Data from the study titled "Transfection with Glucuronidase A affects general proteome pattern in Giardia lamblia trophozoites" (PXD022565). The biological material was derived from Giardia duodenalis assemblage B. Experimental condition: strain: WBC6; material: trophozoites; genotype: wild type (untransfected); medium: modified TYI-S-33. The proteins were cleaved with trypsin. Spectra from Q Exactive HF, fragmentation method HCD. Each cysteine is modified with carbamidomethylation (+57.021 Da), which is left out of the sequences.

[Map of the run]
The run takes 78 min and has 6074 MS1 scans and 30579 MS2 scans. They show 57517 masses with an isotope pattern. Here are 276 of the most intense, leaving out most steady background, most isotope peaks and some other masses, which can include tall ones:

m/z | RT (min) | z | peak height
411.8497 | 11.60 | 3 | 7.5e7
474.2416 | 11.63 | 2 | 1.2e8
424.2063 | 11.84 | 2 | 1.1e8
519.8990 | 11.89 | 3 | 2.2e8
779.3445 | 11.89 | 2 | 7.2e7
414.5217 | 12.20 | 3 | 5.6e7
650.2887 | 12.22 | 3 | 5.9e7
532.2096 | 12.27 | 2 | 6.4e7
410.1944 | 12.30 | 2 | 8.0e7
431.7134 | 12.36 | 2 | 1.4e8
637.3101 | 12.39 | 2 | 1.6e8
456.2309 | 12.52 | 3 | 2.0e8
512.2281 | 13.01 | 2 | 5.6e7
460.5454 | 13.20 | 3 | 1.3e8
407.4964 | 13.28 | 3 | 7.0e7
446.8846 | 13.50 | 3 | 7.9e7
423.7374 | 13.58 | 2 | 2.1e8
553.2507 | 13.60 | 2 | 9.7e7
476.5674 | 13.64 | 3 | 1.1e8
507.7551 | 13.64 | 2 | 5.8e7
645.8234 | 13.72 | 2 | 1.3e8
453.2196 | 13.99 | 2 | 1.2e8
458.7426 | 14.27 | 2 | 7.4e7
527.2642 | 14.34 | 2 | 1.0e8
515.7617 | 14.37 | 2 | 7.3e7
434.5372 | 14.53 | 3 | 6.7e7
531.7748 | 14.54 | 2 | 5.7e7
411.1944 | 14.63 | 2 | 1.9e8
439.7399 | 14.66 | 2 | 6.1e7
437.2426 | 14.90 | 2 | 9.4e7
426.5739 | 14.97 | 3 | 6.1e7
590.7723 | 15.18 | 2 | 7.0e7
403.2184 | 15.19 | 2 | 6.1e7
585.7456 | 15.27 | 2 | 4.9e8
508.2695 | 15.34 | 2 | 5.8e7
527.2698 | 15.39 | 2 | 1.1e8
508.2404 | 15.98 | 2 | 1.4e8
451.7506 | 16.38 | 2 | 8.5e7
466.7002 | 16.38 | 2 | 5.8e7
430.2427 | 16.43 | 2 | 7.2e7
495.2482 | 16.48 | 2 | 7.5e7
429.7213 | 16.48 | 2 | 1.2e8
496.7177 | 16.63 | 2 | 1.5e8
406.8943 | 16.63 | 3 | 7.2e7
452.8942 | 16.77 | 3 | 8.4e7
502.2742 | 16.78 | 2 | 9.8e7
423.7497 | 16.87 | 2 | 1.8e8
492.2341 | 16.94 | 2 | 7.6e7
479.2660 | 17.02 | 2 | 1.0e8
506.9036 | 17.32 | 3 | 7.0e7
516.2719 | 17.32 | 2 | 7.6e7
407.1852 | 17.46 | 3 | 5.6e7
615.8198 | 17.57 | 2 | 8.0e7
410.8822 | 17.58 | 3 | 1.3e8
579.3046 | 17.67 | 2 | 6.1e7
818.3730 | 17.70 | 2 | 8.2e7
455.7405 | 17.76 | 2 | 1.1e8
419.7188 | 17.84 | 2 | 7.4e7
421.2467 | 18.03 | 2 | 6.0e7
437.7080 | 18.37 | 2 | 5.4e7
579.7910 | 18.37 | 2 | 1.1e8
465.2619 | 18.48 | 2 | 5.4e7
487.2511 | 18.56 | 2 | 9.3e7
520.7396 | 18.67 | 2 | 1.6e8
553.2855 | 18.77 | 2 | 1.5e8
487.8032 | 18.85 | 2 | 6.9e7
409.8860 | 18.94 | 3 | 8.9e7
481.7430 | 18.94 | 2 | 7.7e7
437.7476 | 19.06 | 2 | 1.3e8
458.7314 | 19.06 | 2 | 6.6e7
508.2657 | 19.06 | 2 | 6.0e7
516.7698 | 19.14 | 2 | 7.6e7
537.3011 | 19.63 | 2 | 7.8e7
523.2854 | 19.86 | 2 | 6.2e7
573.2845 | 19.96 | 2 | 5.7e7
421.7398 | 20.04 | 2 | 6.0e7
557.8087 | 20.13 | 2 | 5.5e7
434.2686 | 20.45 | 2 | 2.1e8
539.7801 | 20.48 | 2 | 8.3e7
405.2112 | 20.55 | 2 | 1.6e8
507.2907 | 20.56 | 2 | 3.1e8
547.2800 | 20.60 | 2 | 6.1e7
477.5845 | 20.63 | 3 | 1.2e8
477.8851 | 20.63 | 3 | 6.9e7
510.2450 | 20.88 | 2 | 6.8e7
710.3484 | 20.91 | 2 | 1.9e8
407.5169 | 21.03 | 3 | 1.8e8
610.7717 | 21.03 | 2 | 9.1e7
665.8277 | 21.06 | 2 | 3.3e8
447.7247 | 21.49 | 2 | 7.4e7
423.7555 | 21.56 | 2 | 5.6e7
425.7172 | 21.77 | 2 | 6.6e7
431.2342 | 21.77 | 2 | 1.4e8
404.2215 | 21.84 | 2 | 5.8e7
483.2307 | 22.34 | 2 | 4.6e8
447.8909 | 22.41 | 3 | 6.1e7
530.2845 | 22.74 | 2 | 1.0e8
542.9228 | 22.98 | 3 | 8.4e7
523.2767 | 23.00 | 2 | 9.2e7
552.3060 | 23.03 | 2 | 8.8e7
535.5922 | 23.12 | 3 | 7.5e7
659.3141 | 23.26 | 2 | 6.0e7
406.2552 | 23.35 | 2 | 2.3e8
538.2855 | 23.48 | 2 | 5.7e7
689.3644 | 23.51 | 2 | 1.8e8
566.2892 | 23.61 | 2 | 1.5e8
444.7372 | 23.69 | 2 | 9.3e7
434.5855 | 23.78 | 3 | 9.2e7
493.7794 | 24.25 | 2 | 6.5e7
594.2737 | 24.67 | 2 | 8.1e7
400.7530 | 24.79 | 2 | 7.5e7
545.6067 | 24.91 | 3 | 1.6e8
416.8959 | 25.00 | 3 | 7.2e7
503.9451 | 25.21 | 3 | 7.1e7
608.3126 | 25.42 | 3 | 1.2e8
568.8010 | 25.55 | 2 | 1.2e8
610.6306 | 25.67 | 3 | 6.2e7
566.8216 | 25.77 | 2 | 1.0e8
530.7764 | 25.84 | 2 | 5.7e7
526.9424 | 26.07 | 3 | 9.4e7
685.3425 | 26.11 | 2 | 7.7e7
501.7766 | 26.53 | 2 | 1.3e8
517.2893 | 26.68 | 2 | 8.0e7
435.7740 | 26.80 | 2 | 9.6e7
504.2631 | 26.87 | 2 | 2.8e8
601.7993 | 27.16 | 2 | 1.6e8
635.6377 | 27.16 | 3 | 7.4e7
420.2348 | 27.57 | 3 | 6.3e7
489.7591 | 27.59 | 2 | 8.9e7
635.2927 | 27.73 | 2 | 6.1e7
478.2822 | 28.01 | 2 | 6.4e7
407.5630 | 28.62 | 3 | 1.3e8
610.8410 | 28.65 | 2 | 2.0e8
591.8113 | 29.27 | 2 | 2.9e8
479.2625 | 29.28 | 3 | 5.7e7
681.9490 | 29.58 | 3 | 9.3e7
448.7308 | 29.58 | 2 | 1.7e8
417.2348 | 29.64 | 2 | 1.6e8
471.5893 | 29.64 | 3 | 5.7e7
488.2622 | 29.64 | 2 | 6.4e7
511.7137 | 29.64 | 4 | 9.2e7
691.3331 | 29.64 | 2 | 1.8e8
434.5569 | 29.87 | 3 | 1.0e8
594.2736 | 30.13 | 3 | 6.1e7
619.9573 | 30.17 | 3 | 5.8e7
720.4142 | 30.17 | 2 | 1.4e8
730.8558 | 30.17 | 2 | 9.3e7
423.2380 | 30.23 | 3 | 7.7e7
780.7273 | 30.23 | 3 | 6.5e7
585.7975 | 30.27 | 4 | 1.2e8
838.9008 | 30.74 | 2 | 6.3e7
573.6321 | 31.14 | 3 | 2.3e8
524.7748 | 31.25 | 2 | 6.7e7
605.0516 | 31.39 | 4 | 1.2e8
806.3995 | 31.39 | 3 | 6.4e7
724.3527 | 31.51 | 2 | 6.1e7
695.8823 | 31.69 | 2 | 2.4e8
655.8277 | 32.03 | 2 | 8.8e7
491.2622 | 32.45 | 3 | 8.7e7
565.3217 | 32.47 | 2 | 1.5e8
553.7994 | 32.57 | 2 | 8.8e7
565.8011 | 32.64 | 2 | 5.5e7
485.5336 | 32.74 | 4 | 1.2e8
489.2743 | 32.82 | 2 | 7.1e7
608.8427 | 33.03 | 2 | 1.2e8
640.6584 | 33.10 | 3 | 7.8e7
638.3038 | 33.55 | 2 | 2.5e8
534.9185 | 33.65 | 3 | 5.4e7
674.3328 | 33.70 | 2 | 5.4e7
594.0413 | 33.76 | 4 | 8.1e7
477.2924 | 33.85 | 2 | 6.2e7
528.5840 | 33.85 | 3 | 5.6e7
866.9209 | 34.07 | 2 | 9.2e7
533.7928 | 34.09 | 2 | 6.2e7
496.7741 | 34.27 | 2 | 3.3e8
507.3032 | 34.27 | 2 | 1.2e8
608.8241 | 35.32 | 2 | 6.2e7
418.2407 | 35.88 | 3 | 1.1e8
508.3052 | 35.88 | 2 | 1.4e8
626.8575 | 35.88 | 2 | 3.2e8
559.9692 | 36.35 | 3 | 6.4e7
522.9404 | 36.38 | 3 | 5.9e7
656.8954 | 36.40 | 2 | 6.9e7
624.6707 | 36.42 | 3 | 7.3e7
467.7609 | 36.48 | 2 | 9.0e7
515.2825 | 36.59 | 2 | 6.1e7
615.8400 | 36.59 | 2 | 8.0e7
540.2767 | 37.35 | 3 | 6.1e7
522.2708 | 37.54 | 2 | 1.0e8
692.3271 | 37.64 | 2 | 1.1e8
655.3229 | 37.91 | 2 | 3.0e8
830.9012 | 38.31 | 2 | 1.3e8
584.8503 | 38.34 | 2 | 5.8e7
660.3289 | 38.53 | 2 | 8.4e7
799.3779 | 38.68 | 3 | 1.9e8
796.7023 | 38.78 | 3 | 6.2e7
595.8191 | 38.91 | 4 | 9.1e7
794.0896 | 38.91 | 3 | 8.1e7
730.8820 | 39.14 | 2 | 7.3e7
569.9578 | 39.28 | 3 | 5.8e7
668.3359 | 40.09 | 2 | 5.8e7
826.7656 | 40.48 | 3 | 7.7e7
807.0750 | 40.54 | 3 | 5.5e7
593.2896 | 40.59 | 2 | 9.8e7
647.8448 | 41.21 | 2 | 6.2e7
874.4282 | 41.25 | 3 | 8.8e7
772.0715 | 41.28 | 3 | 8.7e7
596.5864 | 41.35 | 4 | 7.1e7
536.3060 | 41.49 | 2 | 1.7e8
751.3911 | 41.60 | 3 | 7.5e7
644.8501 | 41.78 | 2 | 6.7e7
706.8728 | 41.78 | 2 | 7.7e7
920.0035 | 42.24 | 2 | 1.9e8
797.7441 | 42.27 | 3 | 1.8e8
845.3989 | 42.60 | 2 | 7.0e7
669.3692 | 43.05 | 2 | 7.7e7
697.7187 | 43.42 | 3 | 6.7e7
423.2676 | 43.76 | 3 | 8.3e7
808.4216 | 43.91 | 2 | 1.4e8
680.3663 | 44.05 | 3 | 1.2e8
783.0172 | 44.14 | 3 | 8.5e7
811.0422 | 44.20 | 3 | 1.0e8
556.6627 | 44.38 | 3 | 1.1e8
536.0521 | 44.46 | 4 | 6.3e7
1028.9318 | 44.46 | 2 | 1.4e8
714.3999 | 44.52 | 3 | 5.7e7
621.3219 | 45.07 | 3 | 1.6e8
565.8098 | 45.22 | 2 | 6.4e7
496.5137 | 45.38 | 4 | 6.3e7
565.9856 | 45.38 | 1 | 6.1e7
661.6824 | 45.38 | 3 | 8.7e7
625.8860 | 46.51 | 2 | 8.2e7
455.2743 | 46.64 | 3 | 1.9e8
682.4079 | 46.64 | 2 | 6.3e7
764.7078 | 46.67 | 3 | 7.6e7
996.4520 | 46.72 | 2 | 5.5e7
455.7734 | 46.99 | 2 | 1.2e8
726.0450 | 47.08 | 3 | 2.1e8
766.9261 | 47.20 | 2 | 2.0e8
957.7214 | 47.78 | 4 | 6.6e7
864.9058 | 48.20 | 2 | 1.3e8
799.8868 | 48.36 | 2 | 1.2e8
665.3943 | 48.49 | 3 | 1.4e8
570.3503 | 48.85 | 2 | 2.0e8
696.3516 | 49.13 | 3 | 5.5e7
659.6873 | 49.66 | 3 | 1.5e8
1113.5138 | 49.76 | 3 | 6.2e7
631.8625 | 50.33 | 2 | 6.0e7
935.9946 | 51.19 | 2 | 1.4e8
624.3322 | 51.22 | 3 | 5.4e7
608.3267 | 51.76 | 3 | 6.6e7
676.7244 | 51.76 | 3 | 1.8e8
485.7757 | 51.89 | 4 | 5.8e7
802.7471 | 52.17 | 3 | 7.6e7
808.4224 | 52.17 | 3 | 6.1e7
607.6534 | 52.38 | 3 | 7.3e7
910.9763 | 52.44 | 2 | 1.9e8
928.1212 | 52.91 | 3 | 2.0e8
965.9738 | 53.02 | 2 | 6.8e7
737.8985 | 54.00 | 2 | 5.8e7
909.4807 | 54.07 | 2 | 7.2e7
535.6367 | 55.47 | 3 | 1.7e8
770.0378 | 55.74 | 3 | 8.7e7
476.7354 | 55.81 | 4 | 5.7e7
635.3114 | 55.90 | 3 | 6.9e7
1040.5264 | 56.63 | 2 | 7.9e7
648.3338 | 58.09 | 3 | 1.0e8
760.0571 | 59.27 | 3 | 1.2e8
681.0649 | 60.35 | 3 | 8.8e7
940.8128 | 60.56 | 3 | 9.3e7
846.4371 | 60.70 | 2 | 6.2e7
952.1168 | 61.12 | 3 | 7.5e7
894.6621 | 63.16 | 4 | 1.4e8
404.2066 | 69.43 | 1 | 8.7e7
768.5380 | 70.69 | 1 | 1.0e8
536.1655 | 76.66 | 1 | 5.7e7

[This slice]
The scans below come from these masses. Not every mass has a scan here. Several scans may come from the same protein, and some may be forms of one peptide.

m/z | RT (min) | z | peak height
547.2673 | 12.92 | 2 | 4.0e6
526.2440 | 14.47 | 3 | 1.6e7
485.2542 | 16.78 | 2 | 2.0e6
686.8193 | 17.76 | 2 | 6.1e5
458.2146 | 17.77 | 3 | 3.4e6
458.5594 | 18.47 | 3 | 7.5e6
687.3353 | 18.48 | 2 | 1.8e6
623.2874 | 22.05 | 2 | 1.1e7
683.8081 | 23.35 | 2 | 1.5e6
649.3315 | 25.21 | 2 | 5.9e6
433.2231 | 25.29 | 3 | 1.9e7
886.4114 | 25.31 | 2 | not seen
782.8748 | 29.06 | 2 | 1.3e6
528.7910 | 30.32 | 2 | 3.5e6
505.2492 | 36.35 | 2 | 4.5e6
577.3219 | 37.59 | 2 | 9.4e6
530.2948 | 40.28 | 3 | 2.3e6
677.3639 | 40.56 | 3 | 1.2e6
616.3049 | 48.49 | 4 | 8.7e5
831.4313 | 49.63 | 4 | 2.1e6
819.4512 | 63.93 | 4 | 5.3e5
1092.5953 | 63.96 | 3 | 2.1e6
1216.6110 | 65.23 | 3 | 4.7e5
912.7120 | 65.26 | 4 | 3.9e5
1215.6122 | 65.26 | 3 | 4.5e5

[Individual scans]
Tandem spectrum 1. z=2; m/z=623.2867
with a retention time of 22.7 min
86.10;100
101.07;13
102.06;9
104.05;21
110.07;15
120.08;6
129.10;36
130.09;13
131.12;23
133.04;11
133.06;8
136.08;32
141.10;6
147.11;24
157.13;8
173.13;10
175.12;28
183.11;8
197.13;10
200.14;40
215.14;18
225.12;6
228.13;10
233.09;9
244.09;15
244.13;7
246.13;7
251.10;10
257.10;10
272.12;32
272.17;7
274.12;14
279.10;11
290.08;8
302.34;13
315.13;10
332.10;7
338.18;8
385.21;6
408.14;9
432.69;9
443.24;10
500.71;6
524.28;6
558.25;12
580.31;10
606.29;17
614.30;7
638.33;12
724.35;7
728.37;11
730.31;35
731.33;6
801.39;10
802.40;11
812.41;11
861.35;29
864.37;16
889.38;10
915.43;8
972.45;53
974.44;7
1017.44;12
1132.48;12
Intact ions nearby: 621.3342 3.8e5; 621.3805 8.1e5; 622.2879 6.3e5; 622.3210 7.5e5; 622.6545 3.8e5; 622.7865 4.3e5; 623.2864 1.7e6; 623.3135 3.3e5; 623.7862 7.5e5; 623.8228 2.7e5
Shortlist: {"ICGNYNSVYR": "99%"}
From: Ribosomal protein S29A (QR46_1645, A0A132NWA6)
Peak annotations: 86.10 is imm L/I | 133.04 is imm C(cam) | 136.08 is imm Y | 175.12 is y1 | 246.13 is a2 | 274.12 is b2 | 332.10 is int. CGN | 338.18 is y2 | 524.28 is y4 | 638.33 is y5 | 801.39 is y6 | 802.40 is y6 M+1 | 915.43 is y7 | 972.45 is y8 | 1132.48 is y9

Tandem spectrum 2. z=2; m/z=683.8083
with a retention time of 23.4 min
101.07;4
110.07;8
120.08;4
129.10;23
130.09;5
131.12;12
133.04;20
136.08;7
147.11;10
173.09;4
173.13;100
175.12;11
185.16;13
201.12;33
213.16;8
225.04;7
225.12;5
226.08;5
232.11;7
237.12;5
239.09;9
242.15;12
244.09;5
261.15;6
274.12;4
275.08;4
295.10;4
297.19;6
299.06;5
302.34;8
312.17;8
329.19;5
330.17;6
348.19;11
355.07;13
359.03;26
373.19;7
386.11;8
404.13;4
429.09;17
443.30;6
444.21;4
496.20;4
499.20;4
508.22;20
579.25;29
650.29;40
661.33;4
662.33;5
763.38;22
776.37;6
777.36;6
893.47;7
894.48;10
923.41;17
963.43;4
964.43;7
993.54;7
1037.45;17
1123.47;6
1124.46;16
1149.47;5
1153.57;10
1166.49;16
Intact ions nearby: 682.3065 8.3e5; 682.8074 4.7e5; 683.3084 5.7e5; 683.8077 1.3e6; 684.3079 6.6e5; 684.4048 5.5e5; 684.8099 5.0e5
Shortlist: {"SIENCLAACSNK": "99%"}
Peak annotations: 129.10 is y1-H2O | 130.09 is y1-NH3 | 133.04 is imm C(cam) | 147.11 is y1 | 173.13 is a2 | 201.12 is b2 | 226.08 is int. EN-H2O | 244.09 is int. EN | 261.15 is y2 | 274.12 is int. CL | 275.08 is int. NC | 330.17 is b3 | 348.19 is y3 | 373.19 is y7-H2O(2+) | 386.11 is int. ENC-H2O | 404.13 is int. ENC | 444.21 is b4 | 508.22 is y4 | 579.25 is y5 | 650.29 is y6 | 763.38 is y7 | 923.41 is y8 | 1037.45 is y9 | 1149.47 is y10-NH3 | 1166.49 is y10

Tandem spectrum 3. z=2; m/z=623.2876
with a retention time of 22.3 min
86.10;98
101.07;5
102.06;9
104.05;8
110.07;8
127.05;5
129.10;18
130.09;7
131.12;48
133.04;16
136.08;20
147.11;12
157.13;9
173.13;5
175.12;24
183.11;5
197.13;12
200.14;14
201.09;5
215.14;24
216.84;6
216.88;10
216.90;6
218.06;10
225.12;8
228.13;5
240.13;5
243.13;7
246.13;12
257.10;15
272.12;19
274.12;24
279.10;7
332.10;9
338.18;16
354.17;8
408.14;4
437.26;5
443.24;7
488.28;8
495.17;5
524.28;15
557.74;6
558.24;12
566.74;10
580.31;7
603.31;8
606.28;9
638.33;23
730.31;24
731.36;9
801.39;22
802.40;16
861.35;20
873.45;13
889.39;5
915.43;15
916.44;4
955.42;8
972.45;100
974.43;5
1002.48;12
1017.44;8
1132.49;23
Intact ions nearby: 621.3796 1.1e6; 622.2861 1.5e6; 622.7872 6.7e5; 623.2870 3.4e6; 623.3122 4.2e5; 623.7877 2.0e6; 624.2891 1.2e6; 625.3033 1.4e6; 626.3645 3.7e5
The same precursor as scan 1 and at about the same time. The peaks in common include that scan's y1, y2, y4, y5, y6, y7, y8 and y9.
Shortlist: {"ICGNYNSVYR": "99%"}
From: Ribosomal protein S29A (QR46_1645, A0A132NWA6)
Peak annotations: 86.10 is imm L/I | 133.04 is imm C(cam) | 136.08 is imm Y | 175.12 is y1 | 218.06 is int. CG | 246.13 is a2 | 274.12 is b2 | 332.10 is int. CGN | 338.18 is y2 | 437.26 is y3 | 495.17 is int. CGNY | 524.28 is y4 | 557.74 is y9-H2O(2+) | 566.74 is y9(2+) | 638.33 is y5 | 801.39 is y6 | 915.43 is y7 | 955.42 is y8-NH3 | 972.45 is y8 | 1132.49 is y9

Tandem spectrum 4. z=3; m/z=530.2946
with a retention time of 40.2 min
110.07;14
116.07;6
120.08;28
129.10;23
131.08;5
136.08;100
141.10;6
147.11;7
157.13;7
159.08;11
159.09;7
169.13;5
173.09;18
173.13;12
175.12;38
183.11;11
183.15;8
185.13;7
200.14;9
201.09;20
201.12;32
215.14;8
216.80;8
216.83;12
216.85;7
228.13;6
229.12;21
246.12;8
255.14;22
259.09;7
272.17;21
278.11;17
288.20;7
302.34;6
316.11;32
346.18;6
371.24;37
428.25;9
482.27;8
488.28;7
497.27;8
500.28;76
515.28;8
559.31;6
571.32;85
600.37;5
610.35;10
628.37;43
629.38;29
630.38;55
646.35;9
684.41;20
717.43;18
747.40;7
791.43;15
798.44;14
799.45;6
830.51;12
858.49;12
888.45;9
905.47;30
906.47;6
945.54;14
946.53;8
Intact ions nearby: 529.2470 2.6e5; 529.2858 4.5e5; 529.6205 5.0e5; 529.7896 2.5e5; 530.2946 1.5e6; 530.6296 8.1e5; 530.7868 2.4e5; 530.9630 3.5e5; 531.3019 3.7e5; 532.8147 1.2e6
Shortlist: {"KADISIYNLAEVPR": "99%"}
Peak annotations: 136.08 is imm Y | 157.13 is int. LA-CO | 173.09 is int. AE-CO | 173.13 is int. IS-CO | 175.12 is y1 | 183.11 is b2-NH3 | 185.13 is int. LA | 200.14 is b2 | 201.09 is int. AE | 201.12 is int. IS | 228.13 is int. NL | 229.12 is int. DI | 255.14 is y2-NH3 | 272.17 is y2 | 278.11 is int. YN | 371.24 is y3 | 428.25 is b4 | 482.27 is y4-H2O | 497.27 is b5-H2O | 500.28 is y4 | 515.28 is b5 | 571.32 is y5 | 600.37 is a6 | 610.35 is b6-H2O | 628.37 is b6 | 684.41 is y6 | 791.43 is b7 | 888.45 is b8-NH3 | 905.47 is b8

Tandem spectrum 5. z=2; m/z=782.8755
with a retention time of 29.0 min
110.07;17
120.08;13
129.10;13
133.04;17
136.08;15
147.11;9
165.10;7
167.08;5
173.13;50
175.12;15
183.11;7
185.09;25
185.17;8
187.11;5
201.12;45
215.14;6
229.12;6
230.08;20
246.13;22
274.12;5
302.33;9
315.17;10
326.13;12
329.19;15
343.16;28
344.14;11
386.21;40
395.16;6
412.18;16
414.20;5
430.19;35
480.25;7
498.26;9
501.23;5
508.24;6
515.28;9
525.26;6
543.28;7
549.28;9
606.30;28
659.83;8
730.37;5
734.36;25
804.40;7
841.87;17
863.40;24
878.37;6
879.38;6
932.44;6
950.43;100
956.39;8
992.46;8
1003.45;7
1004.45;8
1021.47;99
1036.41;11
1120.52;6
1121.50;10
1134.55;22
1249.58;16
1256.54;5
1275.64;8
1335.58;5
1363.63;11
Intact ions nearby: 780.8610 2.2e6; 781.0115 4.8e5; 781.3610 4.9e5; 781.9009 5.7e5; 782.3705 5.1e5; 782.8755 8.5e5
Shortlist: unassigned

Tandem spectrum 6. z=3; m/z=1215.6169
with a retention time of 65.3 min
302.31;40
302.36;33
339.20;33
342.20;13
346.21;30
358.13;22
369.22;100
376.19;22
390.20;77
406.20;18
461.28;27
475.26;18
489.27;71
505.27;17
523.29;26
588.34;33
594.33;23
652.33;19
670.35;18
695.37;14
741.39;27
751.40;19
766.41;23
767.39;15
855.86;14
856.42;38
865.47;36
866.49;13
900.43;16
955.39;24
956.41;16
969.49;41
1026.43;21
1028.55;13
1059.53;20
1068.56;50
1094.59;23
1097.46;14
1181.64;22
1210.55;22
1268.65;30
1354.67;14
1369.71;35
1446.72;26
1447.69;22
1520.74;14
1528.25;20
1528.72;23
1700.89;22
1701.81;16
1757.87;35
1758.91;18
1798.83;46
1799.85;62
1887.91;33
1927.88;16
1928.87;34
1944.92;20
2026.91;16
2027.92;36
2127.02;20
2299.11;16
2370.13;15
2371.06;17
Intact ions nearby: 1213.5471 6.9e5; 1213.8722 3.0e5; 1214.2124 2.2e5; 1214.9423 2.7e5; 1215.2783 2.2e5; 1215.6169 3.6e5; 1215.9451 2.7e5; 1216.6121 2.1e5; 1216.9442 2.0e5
Shortlist: {"SATDVLSSLHNATASGDFLGPSFTSLVLDAATEPPR": "90%"}
Peak annotations: 369.22 is y3 | 376.19 is int. DFL | 652.33 is y6-H2O | 670.35 is y6 | 741.39 is y7 | 856.42 is y8 | 969.49 is y9 | 1068.56 is y10 | 1181.64 is y11 | 1520.74 is y30-H2O(2+) | 1700.89 is y16 | 1887.91 is b19 | 1927.88 is b20-NH3 | 1928.87 is b20-NH3 M+1 | 1944.92 is b20

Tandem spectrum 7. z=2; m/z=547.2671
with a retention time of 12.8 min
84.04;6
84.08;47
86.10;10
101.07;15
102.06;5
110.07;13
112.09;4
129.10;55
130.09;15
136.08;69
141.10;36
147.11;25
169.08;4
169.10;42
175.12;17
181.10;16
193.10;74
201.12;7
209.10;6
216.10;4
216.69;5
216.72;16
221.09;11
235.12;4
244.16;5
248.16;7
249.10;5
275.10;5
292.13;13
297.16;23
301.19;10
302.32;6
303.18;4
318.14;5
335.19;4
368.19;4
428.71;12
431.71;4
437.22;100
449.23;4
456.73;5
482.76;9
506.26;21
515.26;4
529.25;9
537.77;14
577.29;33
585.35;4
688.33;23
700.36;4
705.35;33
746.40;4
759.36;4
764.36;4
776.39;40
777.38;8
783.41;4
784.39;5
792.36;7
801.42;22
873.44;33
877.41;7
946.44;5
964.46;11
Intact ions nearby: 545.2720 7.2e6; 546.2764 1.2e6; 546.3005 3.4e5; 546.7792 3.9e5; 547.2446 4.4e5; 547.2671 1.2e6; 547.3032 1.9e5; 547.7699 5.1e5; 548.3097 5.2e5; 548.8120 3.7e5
Shortlist: {"GYPAQAGNSTK": "99%"}
Peak annotations: 84.04 is imm Q-NH3 | 84.08 is imm K-NH3 | 101.07 is imm Q | 129.10 is y1-H2O | 130.09 is y1-NH3 | 136.08 is imm Y | 141.10 is int. PA-CO | 147.11 is y1 | 169.10 is int. PA | 193.10 is a2 | 221.09 is b2 | 248.16 is y2 | 297.16 is int. PAQ | 318.14 is b3 | 335.19 is y3 | 368.19 is int. PAQA | 428.71 is y9-NH3(2+) | 437.22 is y9(2+) | 449.23 is y4 | 506.26 is y5 | 577.29 is y6 | 688.33 is y7-NH3 | 705.35 is y7 | 759.36 is y8-NH3 | 776.39 is y8 | 873.44 is y9

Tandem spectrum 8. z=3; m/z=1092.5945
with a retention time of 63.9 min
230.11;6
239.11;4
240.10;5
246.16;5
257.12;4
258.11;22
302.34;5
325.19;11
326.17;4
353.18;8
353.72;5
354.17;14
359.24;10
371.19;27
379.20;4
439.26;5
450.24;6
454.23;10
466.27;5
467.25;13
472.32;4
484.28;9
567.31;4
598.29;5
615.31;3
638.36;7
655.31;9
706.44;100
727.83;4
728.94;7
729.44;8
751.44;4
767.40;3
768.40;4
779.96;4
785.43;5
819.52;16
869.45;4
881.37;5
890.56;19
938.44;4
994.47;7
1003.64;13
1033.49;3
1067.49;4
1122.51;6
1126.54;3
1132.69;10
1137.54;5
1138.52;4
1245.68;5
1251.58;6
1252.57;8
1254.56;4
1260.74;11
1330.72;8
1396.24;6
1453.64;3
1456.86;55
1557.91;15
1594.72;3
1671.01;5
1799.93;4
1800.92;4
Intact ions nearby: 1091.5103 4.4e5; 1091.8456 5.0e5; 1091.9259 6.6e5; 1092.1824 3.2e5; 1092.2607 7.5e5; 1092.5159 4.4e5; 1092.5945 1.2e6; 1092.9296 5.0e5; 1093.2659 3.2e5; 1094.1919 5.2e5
Shortlist: {"QELLMGLTQEGFQ[Deamidated]QLTPVQELAIPHILAR isolated at M+1": "35%", "QELLMGLTQEGFQQ[Deamidated]LTPVQELAIPHILAR isolated at M+1": "30%", "QELLMGLTQ[Deamidated]EGFQQLTPVQELAIPHILAR isolated at M+1": "20%"}
Peak annotations under the best match: 230.11 is a2 | 240.10 is b2-H2O | 246.16 is y2 | 258.11 is b2 | 325.19 is int. PVQ | 353.18 is b3-H2O | 353.72 is y6(2+) | 354.17 is b3-NH3 | 359.24 is y3 | 371.19 is b3 | 454.23 is int. PVQE | 466.27 is b4-H2O | 467.25 is b4-NH3 | 472.32 is y4 | 484.28 is b4 | 567.31 is int. PVQEL | 598.29 is b5-NH3 | 615.31 is b5 | 655.31 is b6-NH3 | 706.44 is y6 | 728.94 is y13(2+) | 729.44 is y13(2+) M+1 | 768.40 is b7-NH3 | 785.43 is b7 | 819.52 is y7 | 869.45 is b8-NH3 | 890.56 is y8 | 1003.64 is y9 | 1126.54 is b10-NH3 | 1132.69 is y10 | 1245.68 is y22(2+) | 1260.74 is y11 | 1330.72 is y24(2+) | 1396.24 is y25(2+) | 1456.86 is y13 | 1557.91 is y14 | 1671.01 is y15

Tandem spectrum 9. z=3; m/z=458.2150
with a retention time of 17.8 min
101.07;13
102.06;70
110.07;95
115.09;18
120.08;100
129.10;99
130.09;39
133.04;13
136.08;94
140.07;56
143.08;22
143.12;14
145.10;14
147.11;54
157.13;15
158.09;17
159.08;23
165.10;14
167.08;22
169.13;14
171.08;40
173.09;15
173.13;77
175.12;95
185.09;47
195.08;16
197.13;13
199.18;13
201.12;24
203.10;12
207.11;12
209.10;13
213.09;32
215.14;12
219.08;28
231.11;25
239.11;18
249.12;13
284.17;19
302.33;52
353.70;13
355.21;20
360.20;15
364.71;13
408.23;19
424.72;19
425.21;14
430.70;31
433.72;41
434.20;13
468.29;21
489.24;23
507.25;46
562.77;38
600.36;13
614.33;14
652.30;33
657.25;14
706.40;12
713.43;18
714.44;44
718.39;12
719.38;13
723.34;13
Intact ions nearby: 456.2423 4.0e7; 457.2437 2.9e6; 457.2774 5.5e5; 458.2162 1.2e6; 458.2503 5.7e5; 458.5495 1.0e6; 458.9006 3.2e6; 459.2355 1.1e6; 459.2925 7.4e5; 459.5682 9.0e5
Shortlist: {"ETEFCTHIAHK": "99%"}
From: Ribosomal protein S29A (QR46_1645, A0A132NWA6)
Peak annotations: 102.06 is a1 | 110.07 is imm H | 120.08 is imm F | 129.10 is y1-H2O | 130.09 is y1-NH3 | 133.04 is imm C(cam) | 147.11 is y1 | 203.10 is a2 | 213.09 is b2-H2O | 284.17 is y2 | 353.70 is y6(2+) | 355.21 is y3 | 424.72 is y7-H2O(2+) | 425.21 is y7-NH3(2+) | 433.72 is y7(2+) | 468.29 is y4 | 507.25 is y8(2+) | 562.77 is y9-H2O(2+) | 706.40 is y6

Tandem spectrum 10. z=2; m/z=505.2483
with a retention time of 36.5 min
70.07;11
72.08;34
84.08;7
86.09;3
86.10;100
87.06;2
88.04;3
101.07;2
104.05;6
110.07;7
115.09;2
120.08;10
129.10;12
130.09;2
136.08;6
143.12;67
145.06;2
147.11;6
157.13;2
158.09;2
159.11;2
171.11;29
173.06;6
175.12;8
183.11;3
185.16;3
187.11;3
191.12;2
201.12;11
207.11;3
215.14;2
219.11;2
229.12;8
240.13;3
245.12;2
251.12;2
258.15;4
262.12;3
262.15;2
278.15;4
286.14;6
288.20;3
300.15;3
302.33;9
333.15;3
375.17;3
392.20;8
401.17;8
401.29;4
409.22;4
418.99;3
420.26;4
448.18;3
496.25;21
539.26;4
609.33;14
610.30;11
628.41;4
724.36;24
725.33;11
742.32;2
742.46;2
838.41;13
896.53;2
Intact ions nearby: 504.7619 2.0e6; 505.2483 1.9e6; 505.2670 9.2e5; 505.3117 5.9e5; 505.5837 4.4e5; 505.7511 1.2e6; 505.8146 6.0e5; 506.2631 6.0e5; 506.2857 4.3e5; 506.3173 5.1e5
Shortlist: {"DGLDISFSR": "90%"}
Peak annotations: 86.10 is imm L/I | 88.04 is a1 | 120.08 is imm F | 145.06 is a2 | 158.09 is y1-NH3 | 173.06 is b2 | 175.12 is y1 | 183.11 is int. IS-H2O | 201.12 is int. IS | 229.12 is int. LD | 245.12 is y2-NH3 | 258.15 is a3 | 262.15 is y2 | 286.14 is b3 | 392.20 is y3-NH3 | 401.17 is b4 | 409.22 is y3 | 496.25 is y4 | 609.33 is y5 | 724.36 is y6
Further peaks fit a co-eluting peptide: AVLDAFNMK, 2+, precursor 504.76. Ions: 147.11 is y1 | 171.11 is b2 | 278.15 is y2 | 539.26 is y4 | 610.30 is y5 | 725.33 is y6 | 838.41 is y7

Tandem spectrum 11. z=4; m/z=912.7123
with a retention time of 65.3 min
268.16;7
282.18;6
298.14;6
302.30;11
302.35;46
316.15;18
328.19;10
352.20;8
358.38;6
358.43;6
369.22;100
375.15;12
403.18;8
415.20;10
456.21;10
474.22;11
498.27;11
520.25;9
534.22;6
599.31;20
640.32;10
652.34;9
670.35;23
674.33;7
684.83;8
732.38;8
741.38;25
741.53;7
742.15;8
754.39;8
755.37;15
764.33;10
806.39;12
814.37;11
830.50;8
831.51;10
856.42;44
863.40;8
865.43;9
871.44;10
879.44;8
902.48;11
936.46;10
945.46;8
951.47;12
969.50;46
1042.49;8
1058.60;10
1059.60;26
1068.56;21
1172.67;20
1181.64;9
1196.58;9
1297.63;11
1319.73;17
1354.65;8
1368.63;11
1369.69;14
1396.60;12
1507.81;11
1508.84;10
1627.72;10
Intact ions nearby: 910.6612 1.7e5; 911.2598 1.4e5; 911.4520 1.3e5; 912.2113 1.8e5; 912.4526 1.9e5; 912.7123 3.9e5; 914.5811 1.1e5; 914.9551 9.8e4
Shortlist: {"SATDVLSSLHNATASGDFLGPSFTSLVLDAATEPPR isolated at M+3": "90%"}
Peak annotations: 268.16 is int. LGP | 316.15 is int. TDV | 328.19 is int. DVL | 352.20 is y3-NH3 | 369.22 is y3 | 375.15 is b4 | 456.21 is b5-H2O | 474.22 is b5 | 498.27 is y4 | 599.31 is y5 | 640.32 is b13-H2O(2+) | 652.34 is y6-H2O | 670.35 is y6 | 674.33 is b7 | 684.83 is b14(2+) | 741.38 is y7 | 814.37 is b17(2+) | 856.42 is y8 | 879.44 is y17(2+) | 951.47 is y9-H2O | 969.50 is y9 | 1068.56 is y10 | 1181.64 is y11 | 1196.58 is b12 | 1297.63 is b13 | 1627.72 is b17

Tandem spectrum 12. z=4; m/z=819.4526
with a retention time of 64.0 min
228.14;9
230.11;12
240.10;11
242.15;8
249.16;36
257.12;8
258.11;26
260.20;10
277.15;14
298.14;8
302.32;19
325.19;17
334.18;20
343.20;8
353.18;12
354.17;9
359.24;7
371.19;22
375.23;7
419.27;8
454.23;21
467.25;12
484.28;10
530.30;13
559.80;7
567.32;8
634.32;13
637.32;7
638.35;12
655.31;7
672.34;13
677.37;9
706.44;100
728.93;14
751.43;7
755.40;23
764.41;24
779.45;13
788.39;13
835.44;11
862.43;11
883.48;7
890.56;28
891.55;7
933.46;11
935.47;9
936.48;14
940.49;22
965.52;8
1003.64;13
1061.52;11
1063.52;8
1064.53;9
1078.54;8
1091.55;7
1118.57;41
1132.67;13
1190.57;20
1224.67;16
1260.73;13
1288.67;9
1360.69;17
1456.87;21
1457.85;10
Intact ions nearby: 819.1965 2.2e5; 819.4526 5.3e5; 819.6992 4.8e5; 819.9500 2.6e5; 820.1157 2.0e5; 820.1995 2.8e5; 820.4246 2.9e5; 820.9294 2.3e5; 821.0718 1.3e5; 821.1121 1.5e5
Shortlist: {"QELLMGLTQEGFQQLTPVQELAIPHILAR isolated at M+1": "85%"}
Peak annotations: 230.11 is a2 | 240.10 is b2-H2O | 258.11 is b2 | 325.19 is int. PVQ | 343.20 is a3 | 353.18 is b3-H2O | 354.17 is b3-NH3 | 359.24 is y3 | 371.19 is b3 | 454.23 is int. PVQE | 467.25 is b4-NH3 | 484.28 is b4 | 567.32 is int. PVQEL | 638.35 is int. PVQELA | 655.31 is b6-NH3 | 672.34 is b6 | 706.44 is y6 | 728.93 is y13(2+) | 779.45 is y14(2+) | 890.56 is y8 | 1003.64 is y9 | 1132.67 is y10 | 1260.73 is y11 | 1456.87 is y13

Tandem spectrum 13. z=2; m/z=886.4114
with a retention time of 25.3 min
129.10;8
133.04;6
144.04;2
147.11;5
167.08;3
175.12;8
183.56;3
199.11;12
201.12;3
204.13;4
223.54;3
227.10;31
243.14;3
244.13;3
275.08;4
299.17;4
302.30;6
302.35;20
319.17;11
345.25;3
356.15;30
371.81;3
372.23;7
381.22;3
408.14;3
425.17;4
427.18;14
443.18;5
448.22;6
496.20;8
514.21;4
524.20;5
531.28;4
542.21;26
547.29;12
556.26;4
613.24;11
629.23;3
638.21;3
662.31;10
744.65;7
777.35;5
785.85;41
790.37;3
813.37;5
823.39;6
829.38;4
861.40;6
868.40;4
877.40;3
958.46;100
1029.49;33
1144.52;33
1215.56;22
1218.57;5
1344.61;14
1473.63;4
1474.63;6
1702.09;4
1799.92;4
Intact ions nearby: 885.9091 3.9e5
Shortlist: {"LSPEEADAPAQDVEGSR isolated at M+1": "99%"}
Peak annotations: 175.12 is y1 | 199.11 is int. PE-CO | 201.12 is b2 | 227.10 is int. PE | 319.17 is y3 | 356.15 is int. PEE | 427.18 is int. PEEA | 443.18 is int. SPEE | 448.22 is y4 | 542.21 is int. PEEAD | 547.29 is y5 | 556.26 is b5 | 613.24 is int. PEEADA | 662.31 is y6 | 777.35 is y15-NH3(2+) | 785.85 is y15(2+) | 790.37 is y7 | 813.37 is b8 | 829.38 is y16(2+) | 861.40 is y8 | 877.40 is prec-NH3(2+) | 958.46 is y9 | 1029.49 is y10 | 1144.52 is y11 | 1215.56 is y12 | 1344.61 is y13 | 1473.63 is y14 | 1474.63 is y14 M+1

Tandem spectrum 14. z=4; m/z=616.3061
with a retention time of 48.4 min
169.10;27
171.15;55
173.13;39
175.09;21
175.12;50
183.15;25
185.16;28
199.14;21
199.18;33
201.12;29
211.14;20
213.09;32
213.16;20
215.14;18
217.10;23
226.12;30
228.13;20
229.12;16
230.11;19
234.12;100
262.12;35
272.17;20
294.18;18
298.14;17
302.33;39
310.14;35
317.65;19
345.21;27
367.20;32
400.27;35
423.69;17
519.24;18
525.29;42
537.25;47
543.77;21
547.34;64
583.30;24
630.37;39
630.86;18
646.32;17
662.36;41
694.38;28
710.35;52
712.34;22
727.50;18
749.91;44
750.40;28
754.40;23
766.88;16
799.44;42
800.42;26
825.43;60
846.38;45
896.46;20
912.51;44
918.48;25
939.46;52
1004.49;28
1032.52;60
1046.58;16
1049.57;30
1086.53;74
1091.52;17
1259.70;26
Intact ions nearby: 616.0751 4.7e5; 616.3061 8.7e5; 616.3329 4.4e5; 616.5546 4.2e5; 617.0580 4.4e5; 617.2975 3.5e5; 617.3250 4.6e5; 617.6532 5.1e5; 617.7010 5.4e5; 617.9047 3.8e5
Shortlist: {"NFDDLKTQVDTVFNYDFPKR": "90%"}
Peak annotations: 175.12 is y1 | 234.12 is a2 | 262.12 is b2 | 400.27 is y3 | 543.77 is y8(2+) | 547.34 is y4 | 662.36 is y5 | 825.43 is y6 | 939.46 is y7 | 1086.53 is y8

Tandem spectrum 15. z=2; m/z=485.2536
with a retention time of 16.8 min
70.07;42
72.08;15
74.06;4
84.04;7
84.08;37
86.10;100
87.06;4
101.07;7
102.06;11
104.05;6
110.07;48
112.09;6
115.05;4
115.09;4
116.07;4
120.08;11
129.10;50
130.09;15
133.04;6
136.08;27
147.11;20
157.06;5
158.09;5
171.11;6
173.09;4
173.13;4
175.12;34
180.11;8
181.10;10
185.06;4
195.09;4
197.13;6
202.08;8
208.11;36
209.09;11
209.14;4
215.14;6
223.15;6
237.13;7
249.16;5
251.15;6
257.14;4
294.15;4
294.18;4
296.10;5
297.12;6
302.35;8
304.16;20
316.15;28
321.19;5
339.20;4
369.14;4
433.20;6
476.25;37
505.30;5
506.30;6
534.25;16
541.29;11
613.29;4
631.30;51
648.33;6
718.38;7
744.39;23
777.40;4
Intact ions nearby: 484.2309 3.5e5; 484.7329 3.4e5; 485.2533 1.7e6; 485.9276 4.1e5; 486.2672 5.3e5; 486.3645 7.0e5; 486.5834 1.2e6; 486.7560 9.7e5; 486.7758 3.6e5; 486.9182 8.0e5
Shortlist: {"QPLPTEER": "95%"}
Peak annotations: 70.07 is imm P | 74.06 is imm T | 84.04 is imm E-H2O | 86.10 is imm L/I | 101.07 is a1 | 102.06 is imm E | 112.09 is imm R-NH3 | 158.09 is y1-NH3 | 175.12 is y1 | 208.11 is b2-H2O | 209.09 is b2-NH3 | 304.16 is y2 | 316.15 is y5(2+) | 321.19 is b3-H2O | 339.20 is b3 | 433.20 is y3 | 476.25 is prec-H2O(2+) | 534.25 is y4 | 613.29 is y5-H2O | 631.30 is y5 | 648.33 is b6-H2O | 744.39 is y6

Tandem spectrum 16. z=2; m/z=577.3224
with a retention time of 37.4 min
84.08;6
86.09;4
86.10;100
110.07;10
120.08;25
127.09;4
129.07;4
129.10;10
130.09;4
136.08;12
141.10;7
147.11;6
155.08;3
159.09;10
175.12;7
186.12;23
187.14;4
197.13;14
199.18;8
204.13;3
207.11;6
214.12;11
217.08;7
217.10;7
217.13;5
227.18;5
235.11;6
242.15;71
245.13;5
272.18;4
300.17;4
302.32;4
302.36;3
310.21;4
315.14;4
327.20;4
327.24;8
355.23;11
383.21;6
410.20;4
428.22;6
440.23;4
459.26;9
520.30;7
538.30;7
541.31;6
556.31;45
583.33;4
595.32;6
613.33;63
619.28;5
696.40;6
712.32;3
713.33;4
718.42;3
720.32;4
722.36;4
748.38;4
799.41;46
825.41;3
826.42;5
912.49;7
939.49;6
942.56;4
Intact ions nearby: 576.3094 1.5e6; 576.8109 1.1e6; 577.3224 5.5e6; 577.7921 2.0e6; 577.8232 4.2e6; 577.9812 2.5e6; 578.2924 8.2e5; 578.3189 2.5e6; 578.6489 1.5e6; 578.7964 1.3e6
Shortlist: {"GALLWGPPGTGK": "99%"}
Peak annotations: 84.08 is imm K-NH3 | 86.10 is imm L/I | 127.09 is int. GP-CO | 129.07 is b2 | 129.10 is y1-H2O | 130.09 is y1-NH3 | 147.11 is y1 | 155.08 is int. GP | 159.09 is imm W | 186.12 is y2-H2O | 199.18 is int. LL-CO | 204.13 is y2 | 227.18 is int. LL | 242.15 is b3 | 272.18 is int. LW-CO | 300.17 is int. LW | 327.24 is a4 | 355.23 is b4 | 410.20 is int. PPGTG | 459.26 is y5 | 538.30 is y6-H2O | 541.31 is b5 | 556.31 is y6 | 595.32 is y7-H2O | 613.33 is y7 | 799.41 is y8 | 912.49 is y9

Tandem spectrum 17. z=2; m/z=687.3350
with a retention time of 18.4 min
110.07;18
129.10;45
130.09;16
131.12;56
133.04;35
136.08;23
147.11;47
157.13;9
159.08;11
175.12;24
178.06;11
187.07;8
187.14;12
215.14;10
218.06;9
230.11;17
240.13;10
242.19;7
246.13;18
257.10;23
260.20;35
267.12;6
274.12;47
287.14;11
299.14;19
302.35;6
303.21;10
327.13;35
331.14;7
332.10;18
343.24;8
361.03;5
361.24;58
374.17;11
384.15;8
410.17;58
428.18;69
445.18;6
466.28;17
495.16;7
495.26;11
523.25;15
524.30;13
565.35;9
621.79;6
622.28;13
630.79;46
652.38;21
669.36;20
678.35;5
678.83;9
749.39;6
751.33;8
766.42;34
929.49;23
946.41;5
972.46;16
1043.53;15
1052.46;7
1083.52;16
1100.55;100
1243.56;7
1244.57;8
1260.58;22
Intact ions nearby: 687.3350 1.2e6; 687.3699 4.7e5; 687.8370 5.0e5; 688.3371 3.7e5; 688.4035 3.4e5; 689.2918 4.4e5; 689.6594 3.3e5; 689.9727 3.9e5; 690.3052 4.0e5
Compared with scan 3, the neutral mass is about 128.09 Da heavier. The peaks in common include that scan's b2. Shifted by that mass: scan 3's y1 to 303.21 (y2 here), y2 to 466.28 (y3 here), y3 to 565.35 (y4 here), y4 to 652.38 (y5 here), y5 to 766.42 (y6 here).
Shortlist: {"ICGNYNSVYRK": "99%"}
From: Ribosomal protein S29A (QR46_1645, A0A132NWA6)
Peak annotations: 129.10 is y1-H2O | 130.09 is y1-NH3 | 133.04 is imm C(cam) | 136.08 is imm Y | 147.11 is y1 | 218.06 is int. CG | 246.13 is a2 | 274.12 is b2 | 303.21 is y2 | 331.14 is b3 | 332.10 is int. CGN | 445.18 is b4 | 466.28 is y3 | 495.16 is int. CGNY | 565.35 is y4 | 621.79 is y10-H2O(2+) | 622.28 is y10-NH3(2+) | 630.79 is y10(2+) | 652.38 is y5 | 749.39 is y6-NH3 | 766.42 is y6 | 929.49 is y7 | 1043.53 is y8 | 1083.52 is y9-NH3 | 1100.55 is y9 | 1243.56 is y10-NH3 | 1244.57 is y10-NH3 M+1 | 1260.58 is y10

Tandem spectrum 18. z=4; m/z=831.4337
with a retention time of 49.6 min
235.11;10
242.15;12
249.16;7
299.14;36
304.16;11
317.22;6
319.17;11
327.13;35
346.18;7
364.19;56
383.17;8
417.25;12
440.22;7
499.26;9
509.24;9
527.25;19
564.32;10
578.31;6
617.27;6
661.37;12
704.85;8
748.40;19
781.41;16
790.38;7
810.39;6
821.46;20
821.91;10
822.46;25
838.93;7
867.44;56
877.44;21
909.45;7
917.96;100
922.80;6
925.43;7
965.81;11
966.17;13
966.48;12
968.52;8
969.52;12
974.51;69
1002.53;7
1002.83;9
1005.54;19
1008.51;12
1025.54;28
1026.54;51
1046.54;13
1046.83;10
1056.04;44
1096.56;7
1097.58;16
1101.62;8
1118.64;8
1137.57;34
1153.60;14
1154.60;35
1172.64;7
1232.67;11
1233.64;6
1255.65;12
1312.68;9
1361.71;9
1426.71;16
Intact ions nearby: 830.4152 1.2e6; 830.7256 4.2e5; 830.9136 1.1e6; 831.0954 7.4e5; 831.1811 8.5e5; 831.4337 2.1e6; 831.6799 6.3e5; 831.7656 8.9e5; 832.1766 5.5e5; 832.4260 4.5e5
Shortlist: {"AIIQESEVDRDNAGLTALDHAVLNSELEAVK isolated at M+2": "45%"}
Peak annotations: 317.22 is y3 | 578.31 is y11-NH3(2+) | 922.80 is y26(3+) | 965.81 is y27(3+) | 1002.53 is y9 | 1008.51 is y28(3+) | 1101.62 is y10 | 1172.64 is y11

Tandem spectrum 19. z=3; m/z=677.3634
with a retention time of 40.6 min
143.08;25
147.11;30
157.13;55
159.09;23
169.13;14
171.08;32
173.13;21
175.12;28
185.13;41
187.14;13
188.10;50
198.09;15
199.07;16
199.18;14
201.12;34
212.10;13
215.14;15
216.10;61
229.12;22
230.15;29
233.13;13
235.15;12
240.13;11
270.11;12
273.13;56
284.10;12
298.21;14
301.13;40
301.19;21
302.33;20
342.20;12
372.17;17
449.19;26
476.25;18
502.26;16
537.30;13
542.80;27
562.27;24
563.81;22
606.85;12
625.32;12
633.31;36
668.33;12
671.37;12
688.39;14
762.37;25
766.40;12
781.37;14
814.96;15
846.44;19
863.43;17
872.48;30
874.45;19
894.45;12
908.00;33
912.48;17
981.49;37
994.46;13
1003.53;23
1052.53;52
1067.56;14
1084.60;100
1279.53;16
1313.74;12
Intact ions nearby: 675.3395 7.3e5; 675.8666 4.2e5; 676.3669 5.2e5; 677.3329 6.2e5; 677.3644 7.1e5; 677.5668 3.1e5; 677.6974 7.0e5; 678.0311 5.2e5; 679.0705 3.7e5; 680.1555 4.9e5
Shortlist: {"NTADTTLTKPLADLVNSQK": "99%"}
Peak annotations: 147.11 is y1 | 188.10 is a2 | 198.09 is b2-H2O | 199.07 is b2-NH3 | 216.10 is b2 | 270.11 is b3-NH3 | 476.25 is y4 | 542.80 is y10(2+) | 606.85 is y11(2+) | 688.39 is y6 | 814.96 is y15(2+) | 872.48 is y16(2+) | 874.45 is y8 | 908.00 is y17(2+) | 1067.56 is y10-NH3 | 1084.60 is y10 | 1313.74 is y12
Further peaks fit a co-eluting peptide: AILLTTHAMDEAEALCNR, 3+, precursor 677.00. Ions: 175.12 is y1 | 185.13 is b2 | 298.21 is b3 | 449.19 is y3 | 562.27 is y4 | 633.31 is y5 | 1279.53 is y11

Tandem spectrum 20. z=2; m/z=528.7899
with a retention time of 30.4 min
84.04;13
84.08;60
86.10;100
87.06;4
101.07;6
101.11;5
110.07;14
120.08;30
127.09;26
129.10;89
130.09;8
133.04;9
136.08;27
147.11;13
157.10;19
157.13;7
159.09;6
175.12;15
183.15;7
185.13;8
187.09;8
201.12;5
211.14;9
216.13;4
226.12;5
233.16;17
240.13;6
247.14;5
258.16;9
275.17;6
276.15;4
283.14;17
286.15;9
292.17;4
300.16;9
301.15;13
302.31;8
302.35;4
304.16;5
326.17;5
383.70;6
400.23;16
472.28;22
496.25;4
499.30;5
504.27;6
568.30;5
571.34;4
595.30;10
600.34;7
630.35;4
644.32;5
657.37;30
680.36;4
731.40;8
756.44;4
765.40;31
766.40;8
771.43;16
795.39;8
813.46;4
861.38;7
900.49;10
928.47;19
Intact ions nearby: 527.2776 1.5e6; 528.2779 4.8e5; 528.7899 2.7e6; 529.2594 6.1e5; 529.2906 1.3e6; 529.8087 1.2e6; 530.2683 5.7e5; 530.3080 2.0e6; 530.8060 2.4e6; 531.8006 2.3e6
Shortlist: {"KYGLFICR": "70%", "VWAEVPVEK": "15%"}
The fragments do not clearly separate these candidates.
From: Ribosomal protein S29A (QR46_1645, A0A132NWA6), if the peptide is right
Peak annotations under the best match: 84.08 is imm K-NH3 | 86.10 is imm L/I | 101.11 is a1 | 120.08 is imm F | 133.04 is imm C(cam) | 136.08 is imm Y | 175.12 is y1 | 292.17 is b2 | 595.30 is y4 | 765.40 is y6 | 928.47 is y7

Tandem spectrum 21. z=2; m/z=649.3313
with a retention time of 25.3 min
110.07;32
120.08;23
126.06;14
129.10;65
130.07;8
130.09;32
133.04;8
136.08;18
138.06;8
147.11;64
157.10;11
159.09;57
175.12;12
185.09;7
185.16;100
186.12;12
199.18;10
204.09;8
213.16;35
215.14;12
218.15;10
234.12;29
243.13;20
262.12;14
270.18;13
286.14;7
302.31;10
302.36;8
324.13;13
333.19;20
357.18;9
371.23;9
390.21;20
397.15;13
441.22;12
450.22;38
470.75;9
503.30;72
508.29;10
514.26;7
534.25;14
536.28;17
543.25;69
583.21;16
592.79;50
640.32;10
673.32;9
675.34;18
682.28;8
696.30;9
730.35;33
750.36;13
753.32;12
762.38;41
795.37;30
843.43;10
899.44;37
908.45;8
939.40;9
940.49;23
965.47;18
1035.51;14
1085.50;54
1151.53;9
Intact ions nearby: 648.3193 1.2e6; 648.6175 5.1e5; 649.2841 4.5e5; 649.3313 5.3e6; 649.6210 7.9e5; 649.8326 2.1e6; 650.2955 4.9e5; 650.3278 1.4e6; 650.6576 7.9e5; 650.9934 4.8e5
Shortlist: {"LVGEHSGDIGWK": "99%"}
Peak annotations: 110.07 is imm H | 129.10 is y1-H2O | 130.09 is y1-NH3 | 147.11 is y1 | 157.10 is int. VG | 159.09 is imm W | 185.16 is a2 | 213.16 is b2 | 270.18 is b3 | 286.14 is int. VGE | 324.13 is int. GEH | 333.19 is y2 | 390.21 is y3 | 397.15 is int. HSGD | 441.22 is y8-H2O(2+) | 450.22 is y8(2+) | 503.30 is y4 | 508.29 is a5 | 534.25 is y10-H2O(2+) | 536.28 is b5 | 543.25 is y10(2+) | 592.79 is y11(2+) | 675.34 is y6 | 762.38 is y7 | 795.37 is b8 | 899.44 is y8 | 908.45 is b9 | 965.47 is b10 | 1085.50 is y10
Further peaks fit a co-eluting peptide: LENPLGGSGGNGPK, 2+, precursor 648.83. Ions: 243.13 is b2 | 357.18 is b3 | 673.32 is y8 | 730.35 is y9 | 843.43 is y10 | 940.49 is y11

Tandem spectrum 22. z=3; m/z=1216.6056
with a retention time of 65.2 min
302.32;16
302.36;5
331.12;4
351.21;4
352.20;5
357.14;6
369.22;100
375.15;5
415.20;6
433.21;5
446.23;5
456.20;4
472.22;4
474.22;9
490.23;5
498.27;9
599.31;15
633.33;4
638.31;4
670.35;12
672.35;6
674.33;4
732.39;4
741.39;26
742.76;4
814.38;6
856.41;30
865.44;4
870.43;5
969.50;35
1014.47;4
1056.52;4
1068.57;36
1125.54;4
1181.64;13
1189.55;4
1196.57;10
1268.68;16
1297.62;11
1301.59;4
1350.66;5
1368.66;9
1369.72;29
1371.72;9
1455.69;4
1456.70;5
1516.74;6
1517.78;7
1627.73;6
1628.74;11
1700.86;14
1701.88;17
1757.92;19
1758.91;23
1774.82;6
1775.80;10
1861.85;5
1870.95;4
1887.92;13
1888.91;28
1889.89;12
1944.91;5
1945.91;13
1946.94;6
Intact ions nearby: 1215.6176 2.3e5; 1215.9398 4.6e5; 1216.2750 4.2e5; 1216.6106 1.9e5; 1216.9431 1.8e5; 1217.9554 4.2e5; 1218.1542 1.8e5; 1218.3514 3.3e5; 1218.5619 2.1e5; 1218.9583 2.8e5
Shortlist: {"SATDVLSSLHNATASGDFLGPSFTSLVLDAATEPPR isolated at M+3": "99%"}
Peak annotations: 331.12 is int. ASGD | 351.21 is y3-H2O | 352.20 is y3-NH3 | 357.14 is b4-H2O | 369.22 is y3 | 375.15 is b4 | 433.21 is int. GDFL | 456.20 is b5-H2O | 474.22 is b5 | 498.27 is y4 | 599.31 is y5 | 670.35 is y6 | 674.33 is b7 | 741.39 is y7 | 814.38 is b17(2+) | 856.41 is y8 | 969.50 is y9 | 1056.52 is b22-NH3(2+) | 1068.57 is y10 | 1125.54 is b11 | 1181.64 is y11 | 1196.57 is b12 | 1268.68 is y12 | 1297.62 is b13 | 1350.66 is b14-H2O | 1368.66 is b14 | 1369.72 is y13 | 1455.69 is b15 | 1456.70 is b15 M+1 | 1627.73 is b17 | 1628.74 is b17 M+1 | 1700.86 is y16 | 1757.92 is y17 | 1774.82 is b18 | 1887.92 is b19 | 1888.91 is b19 M+1 | 1944.91 is b20 | 1945.91 is b20 M+1

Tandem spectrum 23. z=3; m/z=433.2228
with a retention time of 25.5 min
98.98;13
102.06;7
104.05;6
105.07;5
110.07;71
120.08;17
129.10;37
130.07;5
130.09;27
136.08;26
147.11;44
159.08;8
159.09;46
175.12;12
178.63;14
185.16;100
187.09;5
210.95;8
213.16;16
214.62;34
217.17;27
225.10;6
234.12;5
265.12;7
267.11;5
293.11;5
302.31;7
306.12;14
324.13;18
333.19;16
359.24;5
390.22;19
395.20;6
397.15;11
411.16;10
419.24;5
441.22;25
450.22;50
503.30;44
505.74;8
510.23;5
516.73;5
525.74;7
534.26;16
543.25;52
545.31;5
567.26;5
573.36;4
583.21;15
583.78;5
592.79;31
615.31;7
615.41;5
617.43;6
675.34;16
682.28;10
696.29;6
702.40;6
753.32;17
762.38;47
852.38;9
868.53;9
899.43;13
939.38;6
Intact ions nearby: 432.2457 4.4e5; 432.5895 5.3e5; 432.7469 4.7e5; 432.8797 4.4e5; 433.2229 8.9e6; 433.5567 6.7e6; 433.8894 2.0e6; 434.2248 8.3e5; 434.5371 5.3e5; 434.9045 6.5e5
Same neutral mass as scan 21, at another charge and at about the same time. Shared peaks include scan 21's y3, y4, y6, y7, y8, y8(2+), y10(2+) and y11(2+).
Shortlist: {"LVGEHSGDIGWK": "99%"}
Peak annotations: 102.06 is imm E | 110.07 is imm H | 129.10 is y1-H2O | 130.09 is y1-NH3 | 147.11 is y1 | 159.09 is imm W | 185.16 is a2 | 213.16 is b2 | 225.10 is int. HS | 267.11 is int. EH | 306.12 is int. GEH-H2O | 324.13 is int. GEH | 333.19 is y2 | 390.22 is y3 | 397.15 is int. HSGD | 411.16 is int. GEHS | 441.22 is y8-H2O(2+) | 450.22 is y8(2+) | 503.30 is y4 | 505.74 is y9-H2O(2+) | 534.26 is y10-H2O(2+) | 543.25 is y10(2+) | 583.78 is y11-H2O(2+) | 592.79 is y11(2+) | 675.34 is y6 | 762.38 is y7 | 899.43 is y8

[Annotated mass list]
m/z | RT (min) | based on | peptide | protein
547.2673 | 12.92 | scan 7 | GYPAQAGNSTK | -
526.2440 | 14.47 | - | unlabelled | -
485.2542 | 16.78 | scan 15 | QPLPTEER | -
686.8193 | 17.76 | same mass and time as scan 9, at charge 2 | ETEFCTHIAHK | Ribosomal protein S29A (A0A132NWA6)
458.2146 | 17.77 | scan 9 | ETEFCTHIAHK | Ribosomal protein S29A (A0A132NWA6)
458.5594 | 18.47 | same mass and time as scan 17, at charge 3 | ICGNYNSVYRK | Ribosomal protein S29A (A0A132NWA6)
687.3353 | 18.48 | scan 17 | ICGNYNSVYRK | Ribosomal protein S29A (A0A132NWA6)
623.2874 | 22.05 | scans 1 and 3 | ICGNYNSVYR | Ribosomal protein S29A (A0A132NWA6)
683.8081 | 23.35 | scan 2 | SIENCLAACSNK | -
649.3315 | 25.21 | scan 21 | LVGEHSGDIGWK | -
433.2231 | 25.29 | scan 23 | LVGEHSGDIGWK | -
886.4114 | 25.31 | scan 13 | LSPEEADAPAQDVEGSR isolated at M+1 | -
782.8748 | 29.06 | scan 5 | unlabelled | -
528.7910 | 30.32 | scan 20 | KYGLFICR (uncertain) | Ribosomal protein S29A (A0A132NWA6), if the peptide is right
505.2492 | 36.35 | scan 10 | DGLDISFSR | -
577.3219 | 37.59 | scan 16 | GALLWGPPGTGK | -
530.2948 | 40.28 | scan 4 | KADISIYNLAEVPR | -
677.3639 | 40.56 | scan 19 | NTADTTLTKPLADLVNSQK | -
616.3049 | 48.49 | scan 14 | NFDDLKTQVDTVFNYDFPKR | -
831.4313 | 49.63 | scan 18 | AIIQESEVDRDNAGLTALDHAVLNSELEAVK isolated at M+2 (only a guess) | -
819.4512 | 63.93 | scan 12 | QELLMGLTQEGFQQLTPVQELAIPHILAR isolated at M+1 | -
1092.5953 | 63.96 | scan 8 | QELLMGLTQEGFQ[Deamidated]QLTPVQELAIPHILAR isolated at M+1 (uncertain) | -
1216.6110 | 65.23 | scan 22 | SATDVLSSLHNATASGDFLGPSFTSLVLDAATEPPR isolated at M+3 | -
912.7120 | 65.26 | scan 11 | SATDVLSSLHNATASGDFLGPSFTSLVLDAATEPPR isolated at M+3 | -
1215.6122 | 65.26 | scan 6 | SATDVLSSLHNATASGDFLGPSFTSLVLDAATEPPR | -

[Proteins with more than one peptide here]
- Scans 1, 3, 9 and 17: 3 peptides of Ribosomal protein S29A (QR46_1645, A0A132NWA6). These scans cover residues 302-312 and 317-327 of its 350 residues. Scan 20 may belong here too.